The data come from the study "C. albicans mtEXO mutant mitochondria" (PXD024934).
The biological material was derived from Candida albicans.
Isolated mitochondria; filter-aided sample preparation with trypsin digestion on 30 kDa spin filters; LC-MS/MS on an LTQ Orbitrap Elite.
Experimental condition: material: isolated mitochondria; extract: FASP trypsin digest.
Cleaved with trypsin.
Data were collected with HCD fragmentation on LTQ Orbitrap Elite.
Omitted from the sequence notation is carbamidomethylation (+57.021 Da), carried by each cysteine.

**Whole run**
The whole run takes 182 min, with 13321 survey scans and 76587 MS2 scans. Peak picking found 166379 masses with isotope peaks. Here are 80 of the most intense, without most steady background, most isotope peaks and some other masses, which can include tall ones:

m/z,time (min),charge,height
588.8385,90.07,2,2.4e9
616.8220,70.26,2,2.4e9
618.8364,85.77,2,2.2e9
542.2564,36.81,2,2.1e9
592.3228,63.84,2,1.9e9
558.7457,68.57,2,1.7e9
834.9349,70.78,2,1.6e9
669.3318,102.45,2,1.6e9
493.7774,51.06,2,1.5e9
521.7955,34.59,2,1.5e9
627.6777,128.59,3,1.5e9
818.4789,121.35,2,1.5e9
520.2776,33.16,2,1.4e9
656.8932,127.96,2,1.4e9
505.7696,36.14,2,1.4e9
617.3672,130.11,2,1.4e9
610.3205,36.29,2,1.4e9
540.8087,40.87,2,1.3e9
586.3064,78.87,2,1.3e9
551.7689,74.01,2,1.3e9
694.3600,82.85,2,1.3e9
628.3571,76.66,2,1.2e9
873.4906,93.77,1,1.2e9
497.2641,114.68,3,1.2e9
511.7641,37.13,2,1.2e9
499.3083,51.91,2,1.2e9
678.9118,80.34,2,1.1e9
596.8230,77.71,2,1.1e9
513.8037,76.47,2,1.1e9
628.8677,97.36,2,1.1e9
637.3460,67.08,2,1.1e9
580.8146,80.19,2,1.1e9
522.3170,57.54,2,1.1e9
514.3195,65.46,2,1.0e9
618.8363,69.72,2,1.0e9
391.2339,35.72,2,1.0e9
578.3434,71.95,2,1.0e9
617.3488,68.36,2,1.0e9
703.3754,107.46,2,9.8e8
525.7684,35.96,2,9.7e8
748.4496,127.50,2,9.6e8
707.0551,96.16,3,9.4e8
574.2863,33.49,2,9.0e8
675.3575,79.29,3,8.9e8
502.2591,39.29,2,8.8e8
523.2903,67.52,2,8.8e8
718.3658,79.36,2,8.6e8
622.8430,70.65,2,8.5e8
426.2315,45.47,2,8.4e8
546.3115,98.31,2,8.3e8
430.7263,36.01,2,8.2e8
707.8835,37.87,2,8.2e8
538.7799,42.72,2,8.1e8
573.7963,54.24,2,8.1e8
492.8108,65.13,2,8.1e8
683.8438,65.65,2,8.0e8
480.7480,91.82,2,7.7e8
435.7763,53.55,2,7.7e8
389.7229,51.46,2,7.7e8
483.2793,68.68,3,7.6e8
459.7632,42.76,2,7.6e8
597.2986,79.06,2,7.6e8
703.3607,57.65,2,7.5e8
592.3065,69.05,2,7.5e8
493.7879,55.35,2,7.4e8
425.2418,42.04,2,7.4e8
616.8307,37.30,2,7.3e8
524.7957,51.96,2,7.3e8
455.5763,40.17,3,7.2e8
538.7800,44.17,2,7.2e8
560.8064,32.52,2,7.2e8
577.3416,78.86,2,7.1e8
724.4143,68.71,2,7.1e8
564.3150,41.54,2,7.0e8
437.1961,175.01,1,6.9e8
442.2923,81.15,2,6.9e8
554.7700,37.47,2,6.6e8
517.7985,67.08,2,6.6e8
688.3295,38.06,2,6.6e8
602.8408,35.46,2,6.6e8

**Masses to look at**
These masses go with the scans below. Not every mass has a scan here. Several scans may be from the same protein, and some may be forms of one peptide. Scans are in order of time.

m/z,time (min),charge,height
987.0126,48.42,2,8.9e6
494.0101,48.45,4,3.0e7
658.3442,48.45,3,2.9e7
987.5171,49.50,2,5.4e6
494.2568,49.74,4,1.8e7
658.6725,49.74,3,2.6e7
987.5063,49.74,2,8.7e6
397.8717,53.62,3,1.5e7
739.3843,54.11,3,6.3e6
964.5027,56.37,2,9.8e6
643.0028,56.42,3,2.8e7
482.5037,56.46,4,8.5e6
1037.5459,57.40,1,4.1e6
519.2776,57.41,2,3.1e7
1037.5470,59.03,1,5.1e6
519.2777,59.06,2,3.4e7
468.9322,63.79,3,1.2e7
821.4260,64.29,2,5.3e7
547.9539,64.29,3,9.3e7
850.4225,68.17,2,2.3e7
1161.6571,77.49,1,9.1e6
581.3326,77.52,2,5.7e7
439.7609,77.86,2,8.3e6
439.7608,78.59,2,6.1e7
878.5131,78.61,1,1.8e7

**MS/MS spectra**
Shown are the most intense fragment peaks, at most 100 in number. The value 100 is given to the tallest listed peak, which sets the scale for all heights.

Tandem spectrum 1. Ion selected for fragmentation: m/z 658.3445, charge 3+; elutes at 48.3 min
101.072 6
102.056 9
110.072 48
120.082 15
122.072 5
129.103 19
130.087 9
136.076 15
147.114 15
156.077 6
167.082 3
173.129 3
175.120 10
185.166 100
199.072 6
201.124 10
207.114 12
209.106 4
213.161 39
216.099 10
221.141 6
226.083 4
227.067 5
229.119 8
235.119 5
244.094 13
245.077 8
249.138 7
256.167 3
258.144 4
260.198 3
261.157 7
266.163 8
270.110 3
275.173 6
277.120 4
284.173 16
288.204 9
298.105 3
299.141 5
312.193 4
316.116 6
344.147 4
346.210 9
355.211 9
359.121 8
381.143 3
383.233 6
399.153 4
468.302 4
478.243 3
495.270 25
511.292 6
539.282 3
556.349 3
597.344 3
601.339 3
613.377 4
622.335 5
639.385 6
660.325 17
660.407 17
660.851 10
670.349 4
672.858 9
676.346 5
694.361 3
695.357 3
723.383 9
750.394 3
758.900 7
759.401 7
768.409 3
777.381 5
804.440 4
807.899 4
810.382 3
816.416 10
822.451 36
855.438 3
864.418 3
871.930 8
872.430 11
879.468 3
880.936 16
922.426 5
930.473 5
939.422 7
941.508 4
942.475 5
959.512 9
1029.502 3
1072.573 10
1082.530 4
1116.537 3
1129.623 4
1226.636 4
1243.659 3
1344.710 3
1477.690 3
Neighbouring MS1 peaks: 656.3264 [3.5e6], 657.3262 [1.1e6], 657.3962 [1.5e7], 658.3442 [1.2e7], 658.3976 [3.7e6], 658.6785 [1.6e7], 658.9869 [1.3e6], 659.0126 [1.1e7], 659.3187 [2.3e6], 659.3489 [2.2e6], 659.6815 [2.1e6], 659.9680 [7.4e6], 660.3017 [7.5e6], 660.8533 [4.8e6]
Explained peaks: imm(Q) = 101.072 | imm(E) = 102.056 | imm(H) = 110.072 | y1-H2O = 129.103 | y1-NH3 = 130.087 | y1 = 147.114 | a2 = 185.166 | internal-VE-CO = 201.124 | internal-AH = 209.106 | b2 = 213.161 | internal-TN = 216.099 | internal-ED-H2O = 227.067 | internal-VE = 229.119 | internal-HP = 235.119 | internal-ED = 245.077 | y2-H2O = 266.163 | y2 = 284.173 | internal-EDA-H2O = 298.105 | internal-EDA = 316.116 | internal-VED = 344.147 | y3 = 355.211 | internal-PQEIA = 539.282 | y5 = 597.344 | y11²⁺ = 622.335 | y12²⁺ = 672.858 | internal-PQEIAH = 676.346 | y13²⁺ = 723.383 | y14-NH3²⁺ = 750.394 | y14²⁺ = 758.900 | y14²⁺ isotope = 759.401 | y7-H2O = 804.440 | y15-NH3²⁺ = 807.899 | y15²⁺ = 816.416 | y7 = 822.451 | y16-H2O²⁺ = 871.930 | y16-NH3²⁺ = 872.430 | y16²⁺ = 880.936 | y17²⁺ = 930.473 | y8-H2O = 941.508 | y8 = 959.512 | y10 = 1129.623 | y11-NH3 = 1226.636 | y11 = 1243.659 | y12 = 1344.710
Plausible peptides:
1. IVEDATTNGLHPQEIAHK: 99%
From: Eukaryotic mitochondrial regulator family protein (FOB64_005125, A0A8H6BVC1)

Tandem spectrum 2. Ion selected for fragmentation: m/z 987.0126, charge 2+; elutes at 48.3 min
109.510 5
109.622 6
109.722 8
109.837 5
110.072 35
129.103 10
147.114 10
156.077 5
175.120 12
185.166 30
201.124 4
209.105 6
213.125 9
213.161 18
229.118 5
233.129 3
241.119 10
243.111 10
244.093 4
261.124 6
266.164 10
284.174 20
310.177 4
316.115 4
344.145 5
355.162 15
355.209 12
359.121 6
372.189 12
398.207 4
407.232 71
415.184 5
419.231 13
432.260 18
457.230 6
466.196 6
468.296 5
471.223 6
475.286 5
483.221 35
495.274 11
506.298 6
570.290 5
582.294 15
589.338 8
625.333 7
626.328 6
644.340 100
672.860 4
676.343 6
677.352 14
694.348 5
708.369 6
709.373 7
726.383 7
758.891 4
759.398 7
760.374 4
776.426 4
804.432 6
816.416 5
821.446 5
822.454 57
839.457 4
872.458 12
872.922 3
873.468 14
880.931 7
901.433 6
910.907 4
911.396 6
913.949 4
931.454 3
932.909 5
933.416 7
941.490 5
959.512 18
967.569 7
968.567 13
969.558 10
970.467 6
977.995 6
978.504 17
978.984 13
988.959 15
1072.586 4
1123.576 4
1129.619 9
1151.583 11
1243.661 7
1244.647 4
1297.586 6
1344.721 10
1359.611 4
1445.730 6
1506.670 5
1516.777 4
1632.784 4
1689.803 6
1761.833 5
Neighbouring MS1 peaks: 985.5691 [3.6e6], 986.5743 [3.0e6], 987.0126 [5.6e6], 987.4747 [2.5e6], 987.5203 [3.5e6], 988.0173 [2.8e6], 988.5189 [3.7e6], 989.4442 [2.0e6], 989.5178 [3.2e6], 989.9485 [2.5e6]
Same neutral mass as scan 1, at another charge and at about the same time. The peaks in common include scan 1's y8, y10, y11, y12, y12²⁺, y14²⁺, y15²⁺ and y16²⁺.
Explained peaks: imm(H) = 110.072 | y1-H2O = 129.103 | y1 = 147.114 | a2 = 185.166 | b2 = 213.161 | y2-H2O = 266.164 | y2 = 284.174 | internal-EDA = 316.115 | internal-VED = 344.145 | internal-PQE = 355.162 | y3 = 355.209 | internal-VEDA = 415.184 | b4 = 457.230 | y4 = 468.296 | y12²⁺ = 672.860 | internal-PQEIAH = 676.343 | y6-NH3 = 708.369 | y14²⁺ = 758.891 | y7-H2O = 804.432 | y15²⁺ = 816.416 | y7 = 822.454 | y16²⁺ = 880.931 | b9 = 901.433 | b17²⁺ = 913.949 | y8-H2O = 941.490 | y8 = 959.512 | parent-H2O²⁺ = 977.995 | parent-NH3²⁺ = 978.504 | y9 = 1072.586 | a11 = 1123.576 | y10 = 1129.619 | b11 = 1151.583 | y11 = 1243.661 | y12 = 1344.721 | y14 = 1516.777
Plausible peptides:
1. IVEDATTNGLHPQEIAHK: 99%
From: Eukaryotic mitochondrial regulator family protein (FOB64_005125, A0A8H6BVC1)

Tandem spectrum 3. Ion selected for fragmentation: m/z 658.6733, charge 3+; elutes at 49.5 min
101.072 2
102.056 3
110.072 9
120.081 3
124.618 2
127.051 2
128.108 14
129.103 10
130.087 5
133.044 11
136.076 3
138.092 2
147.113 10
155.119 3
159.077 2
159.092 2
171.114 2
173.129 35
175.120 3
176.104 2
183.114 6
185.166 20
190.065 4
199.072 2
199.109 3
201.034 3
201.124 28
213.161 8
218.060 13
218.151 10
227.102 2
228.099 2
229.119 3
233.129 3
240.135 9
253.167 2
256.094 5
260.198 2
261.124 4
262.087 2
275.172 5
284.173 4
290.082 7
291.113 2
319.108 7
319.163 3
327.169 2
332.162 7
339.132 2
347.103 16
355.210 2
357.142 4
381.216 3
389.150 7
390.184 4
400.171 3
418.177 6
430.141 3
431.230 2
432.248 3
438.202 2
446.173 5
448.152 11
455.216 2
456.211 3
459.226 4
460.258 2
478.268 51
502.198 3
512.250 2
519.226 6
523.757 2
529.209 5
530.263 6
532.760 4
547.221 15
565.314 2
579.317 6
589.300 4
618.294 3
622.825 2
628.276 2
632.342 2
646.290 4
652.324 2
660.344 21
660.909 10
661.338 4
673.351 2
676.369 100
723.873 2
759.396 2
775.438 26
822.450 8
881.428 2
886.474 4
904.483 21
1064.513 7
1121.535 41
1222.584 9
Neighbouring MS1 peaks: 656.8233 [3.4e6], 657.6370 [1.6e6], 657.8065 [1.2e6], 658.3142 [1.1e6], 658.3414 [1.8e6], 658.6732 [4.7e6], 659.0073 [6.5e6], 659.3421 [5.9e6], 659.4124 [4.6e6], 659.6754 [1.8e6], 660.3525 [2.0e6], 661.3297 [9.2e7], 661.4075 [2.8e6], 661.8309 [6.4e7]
Compared with scan 1, the neutral mass is about 0.99 Da heavier. The peaks in common include that scan's b2, y1, y2, y3 and y7. Shifted by that mass, divided by the ion's charge: that scan's y11²⁺ to 622.825, y12²⁺ to 673.351, y13²⁺ to 723.873, y14²⁺ to 759.396, y16²⁺ to 881.428.
Explained peaks: imm(Q) = 101.072 | imm(E) = 102.056 | imm(H) = 110.072 | y1-H2O = 129.103 | y1-NH3 = 130.087 | y1 = 147.113 | a2 = 185.166 | b2 = 213.161 | y2 = 284.173 | y3 = 355.210 | y10²⁺ = 565.314 | y11²⁺ = 622.825 | y12²⁺ = 673.351 | y13²⁺ = 723.873 | y14²⁺ = 759.396 | y7 = 822.450 | y16²⁺ = 881.428
Plausible peptides:
1. IVEDATTN(+0.98)GLHPQEIAHK: 90%
From: Eukaryotic mitochondrial regulator family protein (FOB64_005125, A0A8H6BVC1)

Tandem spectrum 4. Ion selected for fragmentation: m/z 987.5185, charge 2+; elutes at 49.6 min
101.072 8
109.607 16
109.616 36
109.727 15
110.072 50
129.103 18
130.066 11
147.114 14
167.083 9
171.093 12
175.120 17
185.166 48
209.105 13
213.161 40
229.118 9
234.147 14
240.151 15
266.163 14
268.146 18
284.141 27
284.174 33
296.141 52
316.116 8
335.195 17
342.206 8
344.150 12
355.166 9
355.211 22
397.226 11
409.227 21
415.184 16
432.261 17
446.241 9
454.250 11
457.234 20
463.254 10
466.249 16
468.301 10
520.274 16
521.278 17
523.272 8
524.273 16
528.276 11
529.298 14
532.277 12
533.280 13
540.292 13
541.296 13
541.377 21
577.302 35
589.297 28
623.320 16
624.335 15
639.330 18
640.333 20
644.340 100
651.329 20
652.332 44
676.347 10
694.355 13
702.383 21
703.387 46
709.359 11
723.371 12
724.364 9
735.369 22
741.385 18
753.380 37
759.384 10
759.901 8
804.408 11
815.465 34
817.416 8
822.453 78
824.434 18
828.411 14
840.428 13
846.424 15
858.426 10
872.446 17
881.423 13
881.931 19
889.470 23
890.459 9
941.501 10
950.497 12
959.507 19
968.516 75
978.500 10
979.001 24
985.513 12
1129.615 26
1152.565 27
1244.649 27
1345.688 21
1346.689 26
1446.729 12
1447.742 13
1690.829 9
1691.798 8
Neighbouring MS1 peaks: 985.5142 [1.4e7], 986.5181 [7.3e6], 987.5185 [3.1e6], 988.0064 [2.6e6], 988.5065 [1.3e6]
The same neutral mass as scan 3, in a different charge state and at about the same time. Shared peaks include scan 3's b2, y1, y2, y3, y7, y14²⁺ and y16²⁺.
Explained peaks: imm(Q) = 101.072 | imm(H) = 110.072 | y1-H2O = 129.103 | y1 = 147.114 | a2 = 185.166 | b2 = 213.161 | y2-H2O = 266.163 | y2 = 284.174 | internal-EDA = 316.116 | b3 = 342.206 | internal-VED = 344.150 | internal-PQE = 355.166 | y3 = 355.211 | internal-VEDA = 415.184 | b4 = 457.234 | y4 = 468.301 | b5 = 528.276 | internal-PQEIAH = 676.347 | y14²⁺ = 759.384 | y7 = 822.453 | y16²⁺ = 881.423 | y16²⁺ isotope = 881.931 | y8-H2O = 941.501 | y8 = 959.507 | parent-H2O²⁺ = 978.500 | parent-NH3²⁺ = 979.001 | y10 = 1129.615 | b11 = 1152.565 | y11 = 1244.649 | y12 = 1345.688 | y12 isotope = 1346.689 | y13 = 1446.729 | y13 isotope = 1447.742 | b16 = 1690.829
Plausible peptides:
1. IVEDATTN(+0.98)GLHPQEIAHK: 90%
From: Eukaryotic mitochondrial regulator family protein (FOB64_005125, A0A8H6BVC1)

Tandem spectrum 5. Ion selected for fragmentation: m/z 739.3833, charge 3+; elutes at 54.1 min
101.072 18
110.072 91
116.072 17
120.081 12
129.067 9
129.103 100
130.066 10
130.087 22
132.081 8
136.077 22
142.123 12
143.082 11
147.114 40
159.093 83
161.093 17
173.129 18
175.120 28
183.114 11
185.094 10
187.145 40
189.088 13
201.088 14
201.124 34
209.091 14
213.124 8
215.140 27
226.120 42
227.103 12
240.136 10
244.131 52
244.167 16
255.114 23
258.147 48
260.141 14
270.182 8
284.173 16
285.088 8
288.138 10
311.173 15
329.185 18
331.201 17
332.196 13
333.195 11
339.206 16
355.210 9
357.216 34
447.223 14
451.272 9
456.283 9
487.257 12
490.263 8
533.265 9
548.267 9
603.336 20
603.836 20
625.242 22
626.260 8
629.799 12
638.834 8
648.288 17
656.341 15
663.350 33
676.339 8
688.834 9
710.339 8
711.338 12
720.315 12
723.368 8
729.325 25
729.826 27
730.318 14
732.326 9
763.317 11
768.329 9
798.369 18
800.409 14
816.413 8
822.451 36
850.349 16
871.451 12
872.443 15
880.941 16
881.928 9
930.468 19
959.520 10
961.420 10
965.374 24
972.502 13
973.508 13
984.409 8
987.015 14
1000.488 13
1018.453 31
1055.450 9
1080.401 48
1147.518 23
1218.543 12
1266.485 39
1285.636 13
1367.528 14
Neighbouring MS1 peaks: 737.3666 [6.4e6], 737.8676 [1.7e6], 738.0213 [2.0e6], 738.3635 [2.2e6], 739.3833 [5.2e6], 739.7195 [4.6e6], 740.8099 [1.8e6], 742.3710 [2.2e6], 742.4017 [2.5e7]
Against scan 1, this peptide measures about 243.12 Da heavier. Shared peaks include scan 1's y1, y2, y3, y7, y8, y15²⁺, y16²⁺ and y17²⁺. Shifted by that mass: that scan's b2 to 456.283 (b4 here).
Explained peaks: imm(Q) = 101.072 | imm(H) = 110.072 | y1-H2O = 129.103 | y1-NH3 = 130.087 | y1 = 147.114 | b2-H2O = 226.120 | b2-NH3 = 227.103 | b2 = 244.131 | y2 = 284.173 | b3-H2O = 339.206 | y3 = 355.210 | b3 = 357.216 | y4-NH3 = 451.272 | b4 = 456.283 | y15²⁺ = 816.413 | y7 = 822.451 | b8 = 872.443 | y16²⁺ = 880.941 | y17²⁺ = 930.468 | y8 = 959.520 | y18²⁺ = 987.015
Plausible peptides:
1. DKIVEDATTNGLHPQEIAHK: 99%
From: Eukaryotic mitochondrial regulator family protein (FOB64_005125, A0A8H6BVC1)
Probably co-isolated: SGLAEGYSYTDANK, 2+, precursor 738.34. Ions: b3 = 258.147 | b4 = 329.185 | y3 = 332.196 | y4 = 447.223 | y5 = 548.267 | y6 = 711.338 | y7 = 798.369 | y9 = 1018.453

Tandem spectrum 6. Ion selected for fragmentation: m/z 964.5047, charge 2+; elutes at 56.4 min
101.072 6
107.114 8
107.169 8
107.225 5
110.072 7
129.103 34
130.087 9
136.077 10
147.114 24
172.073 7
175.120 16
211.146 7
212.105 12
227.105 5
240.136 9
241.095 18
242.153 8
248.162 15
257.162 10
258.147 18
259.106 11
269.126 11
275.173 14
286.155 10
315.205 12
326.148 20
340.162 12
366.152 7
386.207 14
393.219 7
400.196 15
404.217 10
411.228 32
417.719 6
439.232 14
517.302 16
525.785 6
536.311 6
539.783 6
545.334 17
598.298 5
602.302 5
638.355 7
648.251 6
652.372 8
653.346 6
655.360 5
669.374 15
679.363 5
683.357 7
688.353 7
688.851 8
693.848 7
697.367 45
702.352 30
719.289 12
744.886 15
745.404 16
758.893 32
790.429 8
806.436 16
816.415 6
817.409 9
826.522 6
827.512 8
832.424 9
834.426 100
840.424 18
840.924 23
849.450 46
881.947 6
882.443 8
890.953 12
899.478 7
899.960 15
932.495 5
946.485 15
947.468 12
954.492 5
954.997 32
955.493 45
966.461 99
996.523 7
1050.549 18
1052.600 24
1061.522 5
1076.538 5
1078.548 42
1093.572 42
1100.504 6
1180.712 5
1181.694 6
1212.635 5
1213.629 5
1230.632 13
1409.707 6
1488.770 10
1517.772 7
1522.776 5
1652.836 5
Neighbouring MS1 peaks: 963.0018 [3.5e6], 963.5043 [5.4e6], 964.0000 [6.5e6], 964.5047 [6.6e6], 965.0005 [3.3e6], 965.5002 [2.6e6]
Explained peaks: imm(H) = 110.072 | y1-H2O = 129.103 | y1-NH3 = 130.087 | imm(Y) = 136.077 | y1 = 147.114 | internal-NP = 212.105 | y2 = 248.162 | b2-NH3 = 269.126 | b2 = 286.155 | internal-PNN = 326.148 | y3-H2O = 393.219 | b3 = 400.196 | y3 = 411.228 | internal-PNNI = 439.232 | b9²⁺ = 539.783 | b5 = 598.298 | y5 = 638.355 | a6 = 669.374 | b6-H2O = 679.363 | internal-PFPNNI = 683.357 | b6 = 697.367 | b12²⁺ = 702.352 | b13²⁺ = 758.893 | a7 = 806.436 | b7-H2O = 816.415 | b7-NH3 = 817.409 | y7-NH3 = 832.424 | b7 = 834.426 | b14²⁺ = 840.424 | b14²⁺ isotope = 840.924 | y7 = 849.450 | b15-H2O²⁺ = 881.947 | b15-NH3²⁺ = 882.443 | b15²⁺ = 890.953 | y15²⁺ = 899.478 | parent-H2O²⁺ = 954.997 | parent-NH3²⁺ = 955.493 | y8 = 996.523 | a9 = 1050.549 | b9-NH3 = 1061.522 | y9-NH3 = 1076.538 | b9 = 1078.548 | y9 = 1093.572 | y10-H2O = 1212.635 | y10-H2O isotope = 1213.629 | y10 = 1230.632
Plausible peptides:
1. ERNPTVHPFPNNIYTK with an M+1 precursor: 99%
From: Eukaryotic mitochondrial regulator family protein (FOB64_005125, A0A8H6BVC1)

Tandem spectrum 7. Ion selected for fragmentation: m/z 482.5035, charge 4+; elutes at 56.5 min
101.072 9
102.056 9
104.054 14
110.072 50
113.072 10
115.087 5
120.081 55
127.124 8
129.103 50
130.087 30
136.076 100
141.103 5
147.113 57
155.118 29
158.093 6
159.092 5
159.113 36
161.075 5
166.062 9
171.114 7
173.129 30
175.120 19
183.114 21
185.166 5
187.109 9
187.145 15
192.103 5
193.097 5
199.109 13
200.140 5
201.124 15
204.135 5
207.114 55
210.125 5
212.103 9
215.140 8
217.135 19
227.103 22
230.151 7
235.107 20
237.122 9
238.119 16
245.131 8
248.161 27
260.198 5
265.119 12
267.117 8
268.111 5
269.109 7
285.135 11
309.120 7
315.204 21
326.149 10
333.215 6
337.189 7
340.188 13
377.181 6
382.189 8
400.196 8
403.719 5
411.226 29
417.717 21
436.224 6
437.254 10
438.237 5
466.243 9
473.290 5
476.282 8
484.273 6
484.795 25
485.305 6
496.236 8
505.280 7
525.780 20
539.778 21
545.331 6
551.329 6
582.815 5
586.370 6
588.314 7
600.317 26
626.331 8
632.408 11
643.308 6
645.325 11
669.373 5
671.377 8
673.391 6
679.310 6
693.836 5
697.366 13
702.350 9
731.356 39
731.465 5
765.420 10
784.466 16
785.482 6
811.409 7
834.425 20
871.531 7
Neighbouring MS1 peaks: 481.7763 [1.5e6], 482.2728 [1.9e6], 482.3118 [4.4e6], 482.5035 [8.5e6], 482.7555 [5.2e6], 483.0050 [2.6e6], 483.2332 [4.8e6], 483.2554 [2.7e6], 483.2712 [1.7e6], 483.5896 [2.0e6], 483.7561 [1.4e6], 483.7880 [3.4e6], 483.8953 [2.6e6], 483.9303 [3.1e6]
Explained peaks: a1 = 102.056 | imm(H) = 110.072 | imm(F) = 120.081 | y1-H2O = 129.103 | y1-NH3 = 130.087 | imm(Y) = 136.076 | y1 = 147.113 | y2-H2O = 230.151 | y2 = 248.161 | internal-PNN = 326.149 | b3-H2O = 382.189 | b3 = 400.196 | y3 = 411.226 | b7²⁺ = 417.717 | b8²⁺ = 466.243 | b9²⁺ = 539.778 | b11²⁺ = 645.325 | a6 = 669.373 | b12-NH3²⁺ = 693.836 | b6 = 697.366 | b12²⁺ = 702.350 | b7 = 834.425
Plausible peptides:
1. ERNPTVHPFPNNIYTK: 99%
From: Eukaryotic mitochondrial regulator family protein (FOB64_005125, A0A8H6BVC1)

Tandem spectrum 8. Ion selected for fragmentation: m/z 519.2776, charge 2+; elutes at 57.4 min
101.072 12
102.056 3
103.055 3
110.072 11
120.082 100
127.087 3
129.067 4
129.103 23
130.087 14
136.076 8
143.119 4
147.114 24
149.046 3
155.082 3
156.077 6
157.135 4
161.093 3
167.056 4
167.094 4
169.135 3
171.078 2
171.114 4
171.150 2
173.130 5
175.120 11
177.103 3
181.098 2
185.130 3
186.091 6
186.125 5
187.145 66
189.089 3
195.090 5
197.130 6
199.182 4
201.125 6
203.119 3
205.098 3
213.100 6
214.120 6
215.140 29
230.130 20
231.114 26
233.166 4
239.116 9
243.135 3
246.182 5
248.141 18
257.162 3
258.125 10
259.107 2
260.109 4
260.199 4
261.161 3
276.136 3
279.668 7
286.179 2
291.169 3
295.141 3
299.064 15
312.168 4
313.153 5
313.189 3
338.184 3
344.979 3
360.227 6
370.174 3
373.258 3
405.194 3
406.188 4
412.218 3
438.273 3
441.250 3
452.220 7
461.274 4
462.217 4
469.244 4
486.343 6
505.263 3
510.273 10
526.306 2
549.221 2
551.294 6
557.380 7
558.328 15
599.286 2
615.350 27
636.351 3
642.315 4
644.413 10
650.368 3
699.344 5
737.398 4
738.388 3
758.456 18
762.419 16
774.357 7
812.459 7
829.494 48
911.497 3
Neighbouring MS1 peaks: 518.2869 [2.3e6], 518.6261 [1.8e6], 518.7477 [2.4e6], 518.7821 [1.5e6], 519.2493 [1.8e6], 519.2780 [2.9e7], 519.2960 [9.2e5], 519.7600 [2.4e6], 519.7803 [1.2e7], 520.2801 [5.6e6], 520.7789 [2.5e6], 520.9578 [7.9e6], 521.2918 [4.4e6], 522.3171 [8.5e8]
Explained peaks: a1 = 101.072 | imm(F) = 120.082 | y1-H2O = 129.103 | y1-NH3 = 130.087 | y1 = 147.114 | y2 = 246.182 | a2 = 248.141 | b2-H2O = 258.125 | b2-NH3 = 259.107 | b2 = 276.136 | y5²⁺ = 279.668 | internal-PTN-H2O = 295.141 | internal-PTN = 313.153 | y3 = 360.227 | internal-GPTN = 370.174 | b3-H2O = 405.194 | y4 = 461.274 | b4-H2O = 462.217 | parent-H2O²⁺ = 510.273 | y5 = 558.328 | y6 = 615.350 | y7 = 762.419 | b7-H2O = 774.357
Plausible peptides:
1. QFFGPTNVK: 99%
From: Eukaryotic mitochondrial regulator family protein (FOB64_005125, A0A8H6BVC1)

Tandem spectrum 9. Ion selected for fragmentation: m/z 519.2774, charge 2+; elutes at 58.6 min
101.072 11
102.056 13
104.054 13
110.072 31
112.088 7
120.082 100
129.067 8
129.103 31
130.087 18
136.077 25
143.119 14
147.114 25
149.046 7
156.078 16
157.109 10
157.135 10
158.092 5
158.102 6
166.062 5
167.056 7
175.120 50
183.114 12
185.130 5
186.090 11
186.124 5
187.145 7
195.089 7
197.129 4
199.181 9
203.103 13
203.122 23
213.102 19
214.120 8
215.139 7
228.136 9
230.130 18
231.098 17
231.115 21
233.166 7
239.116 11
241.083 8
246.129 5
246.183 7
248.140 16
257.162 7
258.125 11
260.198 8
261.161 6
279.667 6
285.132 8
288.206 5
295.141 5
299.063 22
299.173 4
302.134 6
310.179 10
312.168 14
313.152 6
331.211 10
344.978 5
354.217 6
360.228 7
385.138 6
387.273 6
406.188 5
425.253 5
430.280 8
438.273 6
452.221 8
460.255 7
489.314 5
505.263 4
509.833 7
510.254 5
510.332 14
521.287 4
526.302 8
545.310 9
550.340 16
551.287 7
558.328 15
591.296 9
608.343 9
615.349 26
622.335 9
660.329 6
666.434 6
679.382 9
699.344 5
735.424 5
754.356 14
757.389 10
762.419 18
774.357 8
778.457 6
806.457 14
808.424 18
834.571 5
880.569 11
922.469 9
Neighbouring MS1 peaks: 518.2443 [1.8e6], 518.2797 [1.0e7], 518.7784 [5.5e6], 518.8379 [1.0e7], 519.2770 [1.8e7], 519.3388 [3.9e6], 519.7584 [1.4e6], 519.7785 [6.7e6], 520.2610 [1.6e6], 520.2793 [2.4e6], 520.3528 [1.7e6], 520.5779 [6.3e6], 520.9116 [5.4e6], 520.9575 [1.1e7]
Same precursor as scan 8. Recurring here: that scan's y1, y2, y3, y5, y5²⁺, y6 and y7.
Explained peaks: a1 = 101.072 | imm(F) = 120.082 | y1-H2O = 129.103 | y1-NH3 = 130.087 | y1 = 147.114 | y2 = 246.183 | a2 = 248.140 | b2-H2O = 258.125 | y5²⁺ = 279.667 | internal-PTN-H2O = 295.141 | y6-H2O²⁺ = 299.173 | internal-PTN = 313.152 | y3 = 360.228 | y5 = 558.328 | y6 = 615.349 | y7 = 762.419 | b7-H2O = 774.357
Plausible peptides:
1. QFFGPTNVK: 99%
From: Eukaryotic mitochondrial regulator family protein (FOB64_005125, A0A8H6BVC1)

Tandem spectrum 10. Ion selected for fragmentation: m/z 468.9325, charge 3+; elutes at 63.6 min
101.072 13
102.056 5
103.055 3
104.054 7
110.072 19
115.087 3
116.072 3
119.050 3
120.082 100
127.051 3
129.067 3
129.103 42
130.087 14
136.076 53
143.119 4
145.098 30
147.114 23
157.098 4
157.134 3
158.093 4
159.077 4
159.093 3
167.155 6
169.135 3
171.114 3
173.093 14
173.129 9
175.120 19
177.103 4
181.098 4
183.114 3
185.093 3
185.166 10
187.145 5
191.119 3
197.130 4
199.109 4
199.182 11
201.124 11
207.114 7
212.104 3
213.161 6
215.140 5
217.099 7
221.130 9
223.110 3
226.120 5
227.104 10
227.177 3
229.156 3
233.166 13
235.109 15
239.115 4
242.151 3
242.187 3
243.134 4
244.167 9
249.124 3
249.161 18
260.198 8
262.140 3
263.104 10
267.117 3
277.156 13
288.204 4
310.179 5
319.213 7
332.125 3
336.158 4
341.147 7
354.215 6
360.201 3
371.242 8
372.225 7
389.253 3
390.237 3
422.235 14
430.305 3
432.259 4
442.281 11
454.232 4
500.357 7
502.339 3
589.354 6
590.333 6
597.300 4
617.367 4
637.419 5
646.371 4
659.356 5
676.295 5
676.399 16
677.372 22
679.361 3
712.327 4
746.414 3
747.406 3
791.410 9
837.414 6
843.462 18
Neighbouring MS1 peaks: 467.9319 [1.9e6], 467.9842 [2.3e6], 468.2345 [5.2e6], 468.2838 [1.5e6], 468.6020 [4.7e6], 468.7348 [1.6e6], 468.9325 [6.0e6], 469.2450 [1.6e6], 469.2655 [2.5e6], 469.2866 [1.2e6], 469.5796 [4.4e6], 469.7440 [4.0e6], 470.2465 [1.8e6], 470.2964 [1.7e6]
Explained peaks: imm(E) = 102.056 | y1-H2O = 129.103 | y1-NH3 = 130.087 | imm(Y) = 136.076 | a2 = 145.098 | y1 = 147.114 | b2 = 173.093 | y2 = 262.140 | b3 = 336.158 | internal-PEN = 341.147 | y3-H2O = 372.225 | y3 = 390.237 | y7²⁺ = 422.235 | internal-IPEN = 454.232 | y5 = 617.367 | y6 = 746.414 | y7 = 843.462
Plausible peptides:
1. TAYLIPENIKDK: 99%
From: Eukaryotic mitochondrial regulator family protein (FOB64_005125, A0A8H6BVC1)

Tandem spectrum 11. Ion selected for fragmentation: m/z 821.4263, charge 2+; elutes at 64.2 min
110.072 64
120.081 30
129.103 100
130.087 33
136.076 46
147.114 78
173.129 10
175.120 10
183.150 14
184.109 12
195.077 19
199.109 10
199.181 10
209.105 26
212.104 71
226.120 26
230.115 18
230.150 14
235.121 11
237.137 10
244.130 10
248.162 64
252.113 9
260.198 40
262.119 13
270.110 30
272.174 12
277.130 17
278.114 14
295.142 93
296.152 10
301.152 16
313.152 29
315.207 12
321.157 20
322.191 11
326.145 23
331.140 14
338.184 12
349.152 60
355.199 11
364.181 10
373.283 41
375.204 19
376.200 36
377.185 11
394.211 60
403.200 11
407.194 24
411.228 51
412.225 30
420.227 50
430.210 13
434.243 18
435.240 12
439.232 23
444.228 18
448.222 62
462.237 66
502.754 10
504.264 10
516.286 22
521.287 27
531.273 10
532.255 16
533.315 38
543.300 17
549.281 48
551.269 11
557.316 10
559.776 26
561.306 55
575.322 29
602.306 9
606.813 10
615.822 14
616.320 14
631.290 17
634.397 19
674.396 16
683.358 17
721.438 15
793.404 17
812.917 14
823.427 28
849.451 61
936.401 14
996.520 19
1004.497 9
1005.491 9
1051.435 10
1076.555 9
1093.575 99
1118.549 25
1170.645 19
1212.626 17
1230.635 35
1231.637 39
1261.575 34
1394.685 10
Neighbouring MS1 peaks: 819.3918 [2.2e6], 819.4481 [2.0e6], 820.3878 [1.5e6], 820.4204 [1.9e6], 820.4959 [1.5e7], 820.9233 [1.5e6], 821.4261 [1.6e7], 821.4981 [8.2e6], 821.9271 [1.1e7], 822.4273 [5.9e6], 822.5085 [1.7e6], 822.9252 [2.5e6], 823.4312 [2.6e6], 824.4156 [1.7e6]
Compared with scan 7, this peptide measures about 285.15 Da lighter. Recurring here: scan 7's y1, y2 and y3. Moved by the same mass, divided by the ion's charge: scan 7's b6 to 412.225 (b4 here), b7 to 549.281 (b5 here), b11²⁺ to 502.754 (b9²⁺ here), b12²⁺ to 559.776 (b10²⁺ here).
Explained peaks: imm(H) = 110.072 | imm(F) = 120.081 | y1-H2O = 129.103 | y1-NH3 = 130.087 | imm(Y) = 136.076 | y1 = 147.114 | a2 = 184.109 | b2-NH3 = 195.077 | internal-PT = 199.109 | b2 = 212.104 | y2-H2O = 230.150 | internal-HP = 235.121 | internal-VH = 237.137 | y2 = 248.162 | b3-H2O = 295.142 | b3 = 313.152 | internal-PNN = 326.145 | internal-TVH = 338.184 | b4-H2O = 394.211 | y3 = 411.228 | b4 = 412.225 | internal-PTVH = 435.240 | internal-PNNI = 439.232 | b9²⁺ = 502.754 | a5 = 521.287 | b5-H2O = 531.273 | b5-NH3 = 532.255 | b5 = 549.281 | b10²⁺ = 559.776 | y10-H2O²⁺ = 606.813 | y10²⁺ = 615.822 | b11²⁺ = 616.320 | internal-PFPNNI = 683.358 | b7 = 793.404 | parent-NH3²⁺ = 812.917 | y7 = 849.451 | y8 = 996.520 | b9 = 1004.497 | y9-NH3 = 1076.555 | y9 = 1093.575 | b10 = 1118.549 | y10-H2O = 1212.626 | y10 = 1230.635 | b11 = 1231.637 | b12 = 1394.685
Plausible peptides:
1. NPTVHPFPNNIYTK: 98%
From: Eukaryotic mitochondrial regulator family protein (FOB64_005125, A0A8H6BVC1)

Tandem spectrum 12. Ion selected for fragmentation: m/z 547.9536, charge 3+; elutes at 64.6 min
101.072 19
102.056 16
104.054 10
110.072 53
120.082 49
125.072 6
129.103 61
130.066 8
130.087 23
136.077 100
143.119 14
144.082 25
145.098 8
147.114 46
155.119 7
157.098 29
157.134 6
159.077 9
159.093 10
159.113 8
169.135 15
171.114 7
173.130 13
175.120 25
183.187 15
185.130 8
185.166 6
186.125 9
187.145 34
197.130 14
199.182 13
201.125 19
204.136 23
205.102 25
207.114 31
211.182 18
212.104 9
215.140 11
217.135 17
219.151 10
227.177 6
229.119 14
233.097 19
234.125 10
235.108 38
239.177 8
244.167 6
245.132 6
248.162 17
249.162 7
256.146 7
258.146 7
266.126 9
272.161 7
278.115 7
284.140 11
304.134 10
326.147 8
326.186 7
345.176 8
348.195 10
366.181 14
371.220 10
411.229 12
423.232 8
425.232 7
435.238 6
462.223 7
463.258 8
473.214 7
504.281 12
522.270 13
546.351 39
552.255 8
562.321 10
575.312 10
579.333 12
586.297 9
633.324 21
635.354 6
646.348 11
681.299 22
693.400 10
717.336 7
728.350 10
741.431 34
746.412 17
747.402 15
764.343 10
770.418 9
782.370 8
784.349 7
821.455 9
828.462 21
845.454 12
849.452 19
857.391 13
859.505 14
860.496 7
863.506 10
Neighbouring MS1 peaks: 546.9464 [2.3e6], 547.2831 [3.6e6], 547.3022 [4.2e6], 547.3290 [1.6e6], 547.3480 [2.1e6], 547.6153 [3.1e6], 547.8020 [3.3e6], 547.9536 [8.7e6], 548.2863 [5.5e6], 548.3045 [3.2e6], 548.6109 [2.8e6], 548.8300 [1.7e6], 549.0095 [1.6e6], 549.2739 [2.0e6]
The same neutral mass as scan 11, at another charge and at about the same time. Shared peaks include that scan's b2, y1, y2, y3 and y7.
Explained peaks: imm(H) = 110.072 | imm(F) = 120.082 | y1-H2O = 129.103 | y1-NH3 = 130.087 | imm(Y) = 136.077 | y1 = 147.114 | b2 = 212.104 | y2 = 248.162 | internal-PNN = 326.147 | y3 = 411.229 | y7²⁺ = 425.232 | internal-PTVH = 435.238 | internal-FPNN = 473.214 | y7 = 849.452
Plausible peptides:
1. NPTVHPFPNNIYTK: 90%
From: Eukaryotic mitochondrial regulator family protein (FOB64_005125, A0A8H6BVC1)
Probably co-isolated: HQSQAEIPWVSQTK, 3+, precursor 546.95. Ions: b2 = 266.126 | b5 = 552.255 | y5 = 562.321 | b6 = 681.299 | y7 = 845.454

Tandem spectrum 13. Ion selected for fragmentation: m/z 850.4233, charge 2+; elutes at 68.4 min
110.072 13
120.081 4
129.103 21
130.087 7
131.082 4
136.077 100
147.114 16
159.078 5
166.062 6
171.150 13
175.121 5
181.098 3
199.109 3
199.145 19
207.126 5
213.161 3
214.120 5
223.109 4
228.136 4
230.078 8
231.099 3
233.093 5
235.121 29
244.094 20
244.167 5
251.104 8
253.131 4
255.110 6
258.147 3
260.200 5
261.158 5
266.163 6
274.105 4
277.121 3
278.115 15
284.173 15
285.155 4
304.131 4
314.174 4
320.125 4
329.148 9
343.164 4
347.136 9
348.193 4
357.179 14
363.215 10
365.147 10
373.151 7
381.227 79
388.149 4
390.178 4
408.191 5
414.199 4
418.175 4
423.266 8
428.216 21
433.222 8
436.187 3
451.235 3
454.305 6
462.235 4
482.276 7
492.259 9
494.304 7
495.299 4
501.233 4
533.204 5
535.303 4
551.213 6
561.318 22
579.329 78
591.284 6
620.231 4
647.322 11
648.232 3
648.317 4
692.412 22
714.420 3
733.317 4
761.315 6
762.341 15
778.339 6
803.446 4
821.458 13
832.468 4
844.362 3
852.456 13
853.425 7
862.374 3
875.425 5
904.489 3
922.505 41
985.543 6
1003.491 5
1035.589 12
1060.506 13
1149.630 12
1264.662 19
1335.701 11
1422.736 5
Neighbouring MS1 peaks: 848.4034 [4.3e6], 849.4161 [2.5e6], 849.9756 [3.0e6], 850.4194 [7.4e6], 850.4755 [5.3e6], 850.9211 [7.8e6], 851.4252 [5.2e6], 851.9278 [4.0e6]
Explained peaks: imm(H) = 110.072 | y1-H2O = 129.103 | y1-NH3 = 130.087 | internal-SA-CO = 131.082 | imm(Y) = 136.077 | y1 = 147.114 | internal-SA = 159.078 | internal-PT-H2O = 181.098 | internal-PT = 199.109 | internal-PH-CO = 207.126 | internal-YS-CO = 223.109 | internal-NL = 228.136 | internal-DN = 230.078 | internal-TE = 231.099 | internal-YS-H2O = 233.093 | internal-PH = 235.121 | internal-YS = 251.104 | y2-H2O = 266.163 | internal-SAD = 274.105 | b3 = 278.115 | y2 = 284.173 | internal-DNL = 343.164 | b4-H2O = 347.136 | y3-H2O = 363.215 | b4 = 365.147 | y3 = 381.227 | internal-SADN = 388.149 | a5 = 408.191 | internal-ADNL = 414.199 | b5-H2O = 418.175 | internal-PTPH = 433.222 | b5 = 436.187 | y4 = 482.276 | b6-H2O = 533.204 | b6 = 551.213 | y5-H2O = 561.318 | y5 = 579.329 | b7-NH3 = 648.232 | y6 = 692.412 | b8-NH3 = 761.315 | b8 = 778.339 | y7-H2O = 803.446 | y7 = 821.458 | y8-H2O = 904.489 | y8 = 922.505 | y9 = 1035.589 | y10 = 1149.630 | y11 = 1264.662 | y12 = 1335.701 | y13 = 1422.736
Plausible peptides:
1. GGYSADNLTEIPTPHK: 99%
From: Eukaryotic mitochondrial regulator family protein (FOB64_005125, A0A8H6BVC1)

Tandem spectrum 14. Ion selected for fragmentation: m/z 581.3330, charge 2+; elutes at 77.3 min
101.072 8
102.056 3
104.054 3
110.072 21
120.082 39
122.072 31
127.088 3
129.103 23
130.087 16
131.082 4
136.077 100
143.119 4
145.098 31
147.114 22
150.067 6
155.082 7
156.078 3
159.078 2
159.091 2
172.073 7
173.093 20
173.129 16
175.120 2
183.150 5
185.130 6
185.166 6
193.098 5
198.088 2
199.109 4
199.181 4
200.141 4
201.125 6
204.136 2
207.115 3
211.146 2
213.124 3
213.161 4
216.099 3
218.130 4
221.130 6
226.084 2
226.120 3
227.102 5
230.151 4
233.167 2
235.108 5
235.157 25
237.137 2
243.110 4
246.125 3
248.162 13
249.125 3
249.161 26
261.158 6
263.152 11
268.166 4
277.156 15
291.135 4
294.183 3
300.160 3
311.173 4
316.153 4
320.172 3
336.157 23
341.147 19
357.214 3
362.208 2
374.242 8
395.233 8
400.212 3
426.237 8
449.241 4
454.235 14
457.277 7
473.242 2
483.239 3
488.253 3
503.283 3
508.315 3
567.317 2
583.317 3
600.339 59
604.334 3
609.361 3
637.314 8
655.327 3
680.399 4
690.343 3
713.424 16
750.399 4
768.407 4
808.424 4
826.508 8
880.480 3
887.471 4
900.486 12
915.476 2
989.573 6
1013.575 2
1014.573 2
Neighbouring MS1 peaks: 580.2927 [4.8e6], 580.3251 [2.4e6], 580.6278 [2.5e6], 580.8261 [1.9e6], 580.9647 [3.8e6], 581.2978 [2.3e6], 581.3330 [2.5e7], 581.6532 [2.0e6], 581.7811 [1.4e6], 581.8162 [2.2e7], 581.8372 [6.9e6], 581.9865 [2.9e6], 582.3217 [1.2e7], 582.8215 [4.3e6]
Against scan 10, the neutral mass is about 243.12 Da lighter. Recurring here: scan 10's b2, b3 and y1. Moved by the same mass: that scan's y5 to 374.242 (y3 here), y6 to 503.283 (y4 here), y7 to 600.339 (y5 here).
Explained peaks: imm(E) = 102.056 | y1-H2O = 129.103 | y1-NH3 = 130.087 | imm(Y) = 136.077 | a2 = 145.098 | y1 = 147.114 | b2-H2O = 155.082 | b2 = 173.093 | b3 = 336.157 | internal-PEN = 341.147 | y6²⁺ = 357.214 | y3 = 374.242 | b4 = 449.241 | internal-IPEN = 454.235 | y4 = 503.283 | y5-NH3 = 583.317 | y5 = 600.339 | y6 = 713.424 | y7 = 826.508 | y8 = 989.573
Plausible peptides:
1. TAYLIPENIK: 99%
From: Eukaryotic mitochondrial regulator family protein (FOB64_005125, A0A8H6BVC1)

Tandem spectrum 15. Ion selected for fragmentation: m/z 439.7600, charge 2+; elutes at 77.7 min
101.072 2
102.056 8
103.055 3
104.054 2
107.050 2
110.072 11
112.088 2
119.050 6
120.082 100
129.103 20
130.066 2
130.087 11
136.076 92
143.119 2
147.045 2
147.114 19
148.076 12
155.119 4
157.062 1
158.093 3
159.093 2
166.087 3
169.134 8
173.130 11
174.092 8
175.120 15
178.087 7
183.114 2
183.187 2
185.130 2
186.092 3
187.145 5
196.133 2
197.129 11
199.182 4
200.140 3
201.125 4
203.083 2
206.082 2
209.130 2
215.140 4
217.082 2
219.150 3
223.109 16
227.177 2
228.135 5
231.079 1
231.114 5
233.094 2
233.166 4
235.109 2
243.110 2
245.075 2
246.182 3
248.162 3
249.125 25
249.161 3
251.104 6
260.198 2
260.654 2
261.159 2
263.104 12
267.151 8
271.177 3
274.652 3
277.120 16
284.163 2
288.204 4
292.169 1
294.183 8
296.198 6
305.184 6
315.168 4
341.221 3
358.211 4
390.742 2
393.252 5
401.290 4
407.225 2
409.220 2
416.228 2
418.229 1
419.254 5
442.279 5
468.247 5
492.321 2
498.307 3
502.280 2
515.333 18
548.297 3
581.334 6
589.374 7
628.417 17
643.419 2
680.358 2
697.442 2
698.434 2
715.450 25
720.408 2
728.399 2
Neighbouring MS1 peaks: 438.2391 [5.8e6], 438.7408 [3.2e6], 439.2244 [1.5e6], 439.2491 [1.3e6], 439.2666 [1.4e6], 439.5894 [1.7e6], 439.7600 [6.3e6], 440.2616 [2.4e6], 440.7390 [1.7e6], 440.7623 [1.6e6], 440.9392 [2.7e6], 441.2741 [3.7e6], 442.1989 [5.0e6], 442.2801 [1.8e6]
Explained peaks: imm(R-NH3) = 112.088 | imm(Y) = 136.076 | y1-NH3 = 158.093 | y1 = 175.120 | a2 = 223.109 | b2-H2O = 233.094 | b2 = 251.104 | y2-NH3 = 271.177 | y2 = 288.204 | internal-SIN = 315.168 | internal-INL = 341.221 | y3 = 401.290 | y4-NH3 = 498.307 | y4 = 515.333 | y5 = 628.417 | y6-H2O = 697.442 | y6 = 715.450
Plausible peptides:
1. YSINLLR: 99%
From: Eukaryotic mitochondrial regulator family protein (FOB64_005125, A0A8H6BVC1)
Probably co-isolated: FFLYGTK, 2+, precursor 438.24. Ions: y1 = 147.114 | y2 = 248.162 | y3 = 305.184 | y4 = 468.247 | y5 = 581.334 | y6 = 728.399

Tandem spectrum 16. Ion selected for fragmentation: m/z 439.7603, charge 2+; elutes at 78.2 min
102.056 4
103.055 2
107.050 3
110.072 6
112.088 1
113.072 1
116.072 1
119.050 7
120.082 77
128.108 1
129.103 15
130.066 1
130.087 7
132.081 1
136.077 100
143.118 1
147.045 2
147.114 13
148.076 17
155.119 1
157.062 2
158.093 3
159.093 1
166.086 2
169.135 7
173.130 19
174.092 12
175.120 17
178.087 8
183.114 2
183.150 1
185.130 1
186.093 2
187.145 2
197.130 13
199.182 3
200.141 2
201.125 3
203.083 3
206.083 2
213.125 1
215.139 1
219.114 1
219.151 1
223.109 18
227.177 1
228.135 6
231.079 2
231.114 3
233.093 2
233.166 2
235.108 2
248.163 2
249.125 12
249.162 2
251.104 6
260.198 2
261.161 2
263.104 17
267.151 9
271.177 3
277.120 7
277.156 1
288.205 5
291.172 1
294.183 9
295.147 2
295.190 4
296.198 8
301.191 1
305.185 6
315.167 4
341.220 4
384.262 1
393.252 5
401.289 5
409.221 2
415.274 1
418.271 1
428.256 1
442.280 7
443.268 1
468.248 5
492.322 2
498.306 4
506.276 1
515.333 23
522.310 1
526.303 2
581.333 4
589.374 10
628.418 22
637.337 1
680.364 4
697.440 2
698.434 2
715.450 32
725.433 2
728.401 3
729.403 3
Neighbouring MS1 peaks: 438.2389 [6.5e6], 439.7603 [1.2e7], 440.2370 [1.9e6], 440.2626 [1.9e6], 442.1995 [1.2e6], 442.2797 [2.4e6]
The same precursor as scan 15. Recurring here: that scan's b2, y1, y2, y3, y4, y5 and y6.
Explained peaks: imm(R-NH3) = 112.088 | imm(Y) = 136.077 | y1-NH3 = 158.093 | y1 = 175.120 | a2 = 223.109 | b2-H2O = 233.093 | b2 = 251.104 | y2-NH3 = 271.177 | y2 = 288.205 | internal-SIN = 315.167 | internal-INL = 341.220 | y3-NH3 = 384.262 | y3 = 401.289 | internal-SINL = 428.256 | y4-NH3 = 498.306 | y4 = 515.333 | y5 = 628.418 | y6-H2O = 697.440 | y6 = 715.450
Plausible peptides:
1. YSINLLR: 99%
From: Eukaryotic mitochondrial regulator family protein (FOB64_005125, A0A8H6BVC1)
Probably co-isolated: FFLYGTK, 2+, precursor 438.24. Ions: y1 = 147.114 | y2 = 248.163 | b2 = 295.147 | y3 = 305.185 | y4 = 468.248 | y5 = 581.333 | y6 = 728.401

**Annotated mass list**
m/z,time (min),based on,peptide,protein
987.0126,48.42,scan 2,IVEDATTNGLHPQEIAHK,Eukaryotic mitochondrial regulator family protein (A0A8H6BVC1)
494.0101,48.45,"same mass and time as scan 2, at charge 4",IVEDATTNGLHPQEIAHK,Eukaryotic mitochondrial regulator family protein (A0A8H6BVC1)
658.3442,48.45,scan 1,IVEDATTNGLHPQEIAHK,Eukaryotic mitochondrial regulator family protein (A0A8H6BVC1)
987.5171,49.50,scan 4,IVEDATTN(+0.98)GLHPQEIAHK,Eukaryotic mitochondrial regulator family protein (A0A8H6BVC1)
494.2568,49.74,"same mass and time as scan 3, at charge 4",IVEDATTN(+0.98)GLHPQEIAHK,Eukaryotic mitochondrial regulator family protein (A0A8H6BVC1)
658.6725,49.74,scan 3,IVEDATTN(+0.98)GLHPQEIAHK,Eukaryotic mitochondrial regulator family protein (A0A8H6BVC1)
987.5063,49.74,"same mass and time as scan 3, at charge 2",IVEDATTN(+0.98)GLHPQEIAHK,Eukaryotic mitochondrial regulator family protein (A0A8H6BVC1)
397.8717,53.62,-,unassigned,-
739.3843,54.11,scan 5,DKIVEDATTNGLHPQEIAHK,Eukaryotic mitochondrial regulator family protein (A0A8H6BVC1)
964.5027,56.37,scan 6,ERNPTVHPFPNNIYTK with an M+1 precursor,Eukaryotic mitochondrial regulator family protein (A0A8H6BVC1)
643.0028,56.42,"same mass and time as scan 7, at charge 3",ERNPTVHPFPNNIYTK,Eukaryotic mitochondrial regulator family protein (A0A8H6BVC1)
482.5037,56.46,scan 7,ERNPTVHPFPNNIYTK,Eukaryotic mitochondrial regulator family protein (A0A8H6BVC1)
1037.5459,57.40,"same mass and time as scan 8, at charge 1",QFFGPTNVK,Eukaryotic mitochondrial regulator family protein (A0A8H6BVC1)
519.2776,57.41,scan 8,QFFGPTNVK,Eukaryotic mitochondrial regulator family protein (A0A8H6BVC1)
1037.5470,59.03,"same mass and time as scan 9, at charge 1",QFFGPTNVK,Eukaryotic mitochondrial regulator family protein (A0A8H6BVC1)
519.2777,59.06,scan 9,QFFGPTNVK,Eukaryotic mitochondrial regulator family protein (A0A8H6BVC1)
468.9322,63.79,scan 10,TAYLIPENIKDK,Eukaryotic mitochondrial regulator family protein (A0A8H6BVC1)
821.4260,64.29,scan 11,NPTVHPFPNNIYTK,Eukaryotic mitochondrial regulator family protein (A0A8H6BVC1)
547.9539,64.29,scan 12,NPTVHPFPNNIYTK,Eukaryotic mitochondrial regulator family protein (A0A8H6BVC1)
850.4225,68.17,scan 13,GGYSADNLTEIPTPHK,Eukaryotic mitochondrial regulator family protein (A0A8H6BVC1)
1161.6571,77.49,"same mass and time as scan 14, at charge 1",TAYLIPENIK,Eukaryotic mitochondrial regulator family protein (A0A8H6BVC1)
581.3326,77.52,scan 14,TAYLIPENIK,Eukaryotic mitochondrial regulator family protein (A0A8H6BVC1)
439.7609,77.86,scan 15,YSINLLR,Eukaryotic mitochondrial regulator family protein (A0A8H6BVC1)
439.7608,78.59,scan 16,YSINLLR,Eukaryotic mitochondrial regulator family protein (A0A8H6BVC1)
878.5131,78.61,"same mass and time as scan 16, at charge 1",YSINLLR,Eukaryotic mitochondrial regulator family protein (A0A8H6BVC1)

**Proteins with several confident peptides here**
- Scans 1, 2, 3, 4, 5, 6, 7, 8, 9, 10, 11, 12, 13, 14, 15 and 16: 9 peptides of Eukaryotic mitochondrial regulator family protein (FOB64_005125, A0A8H6BVC1). These scans cover residues 41-49, 94-146 and 186-201 of its 533 residues.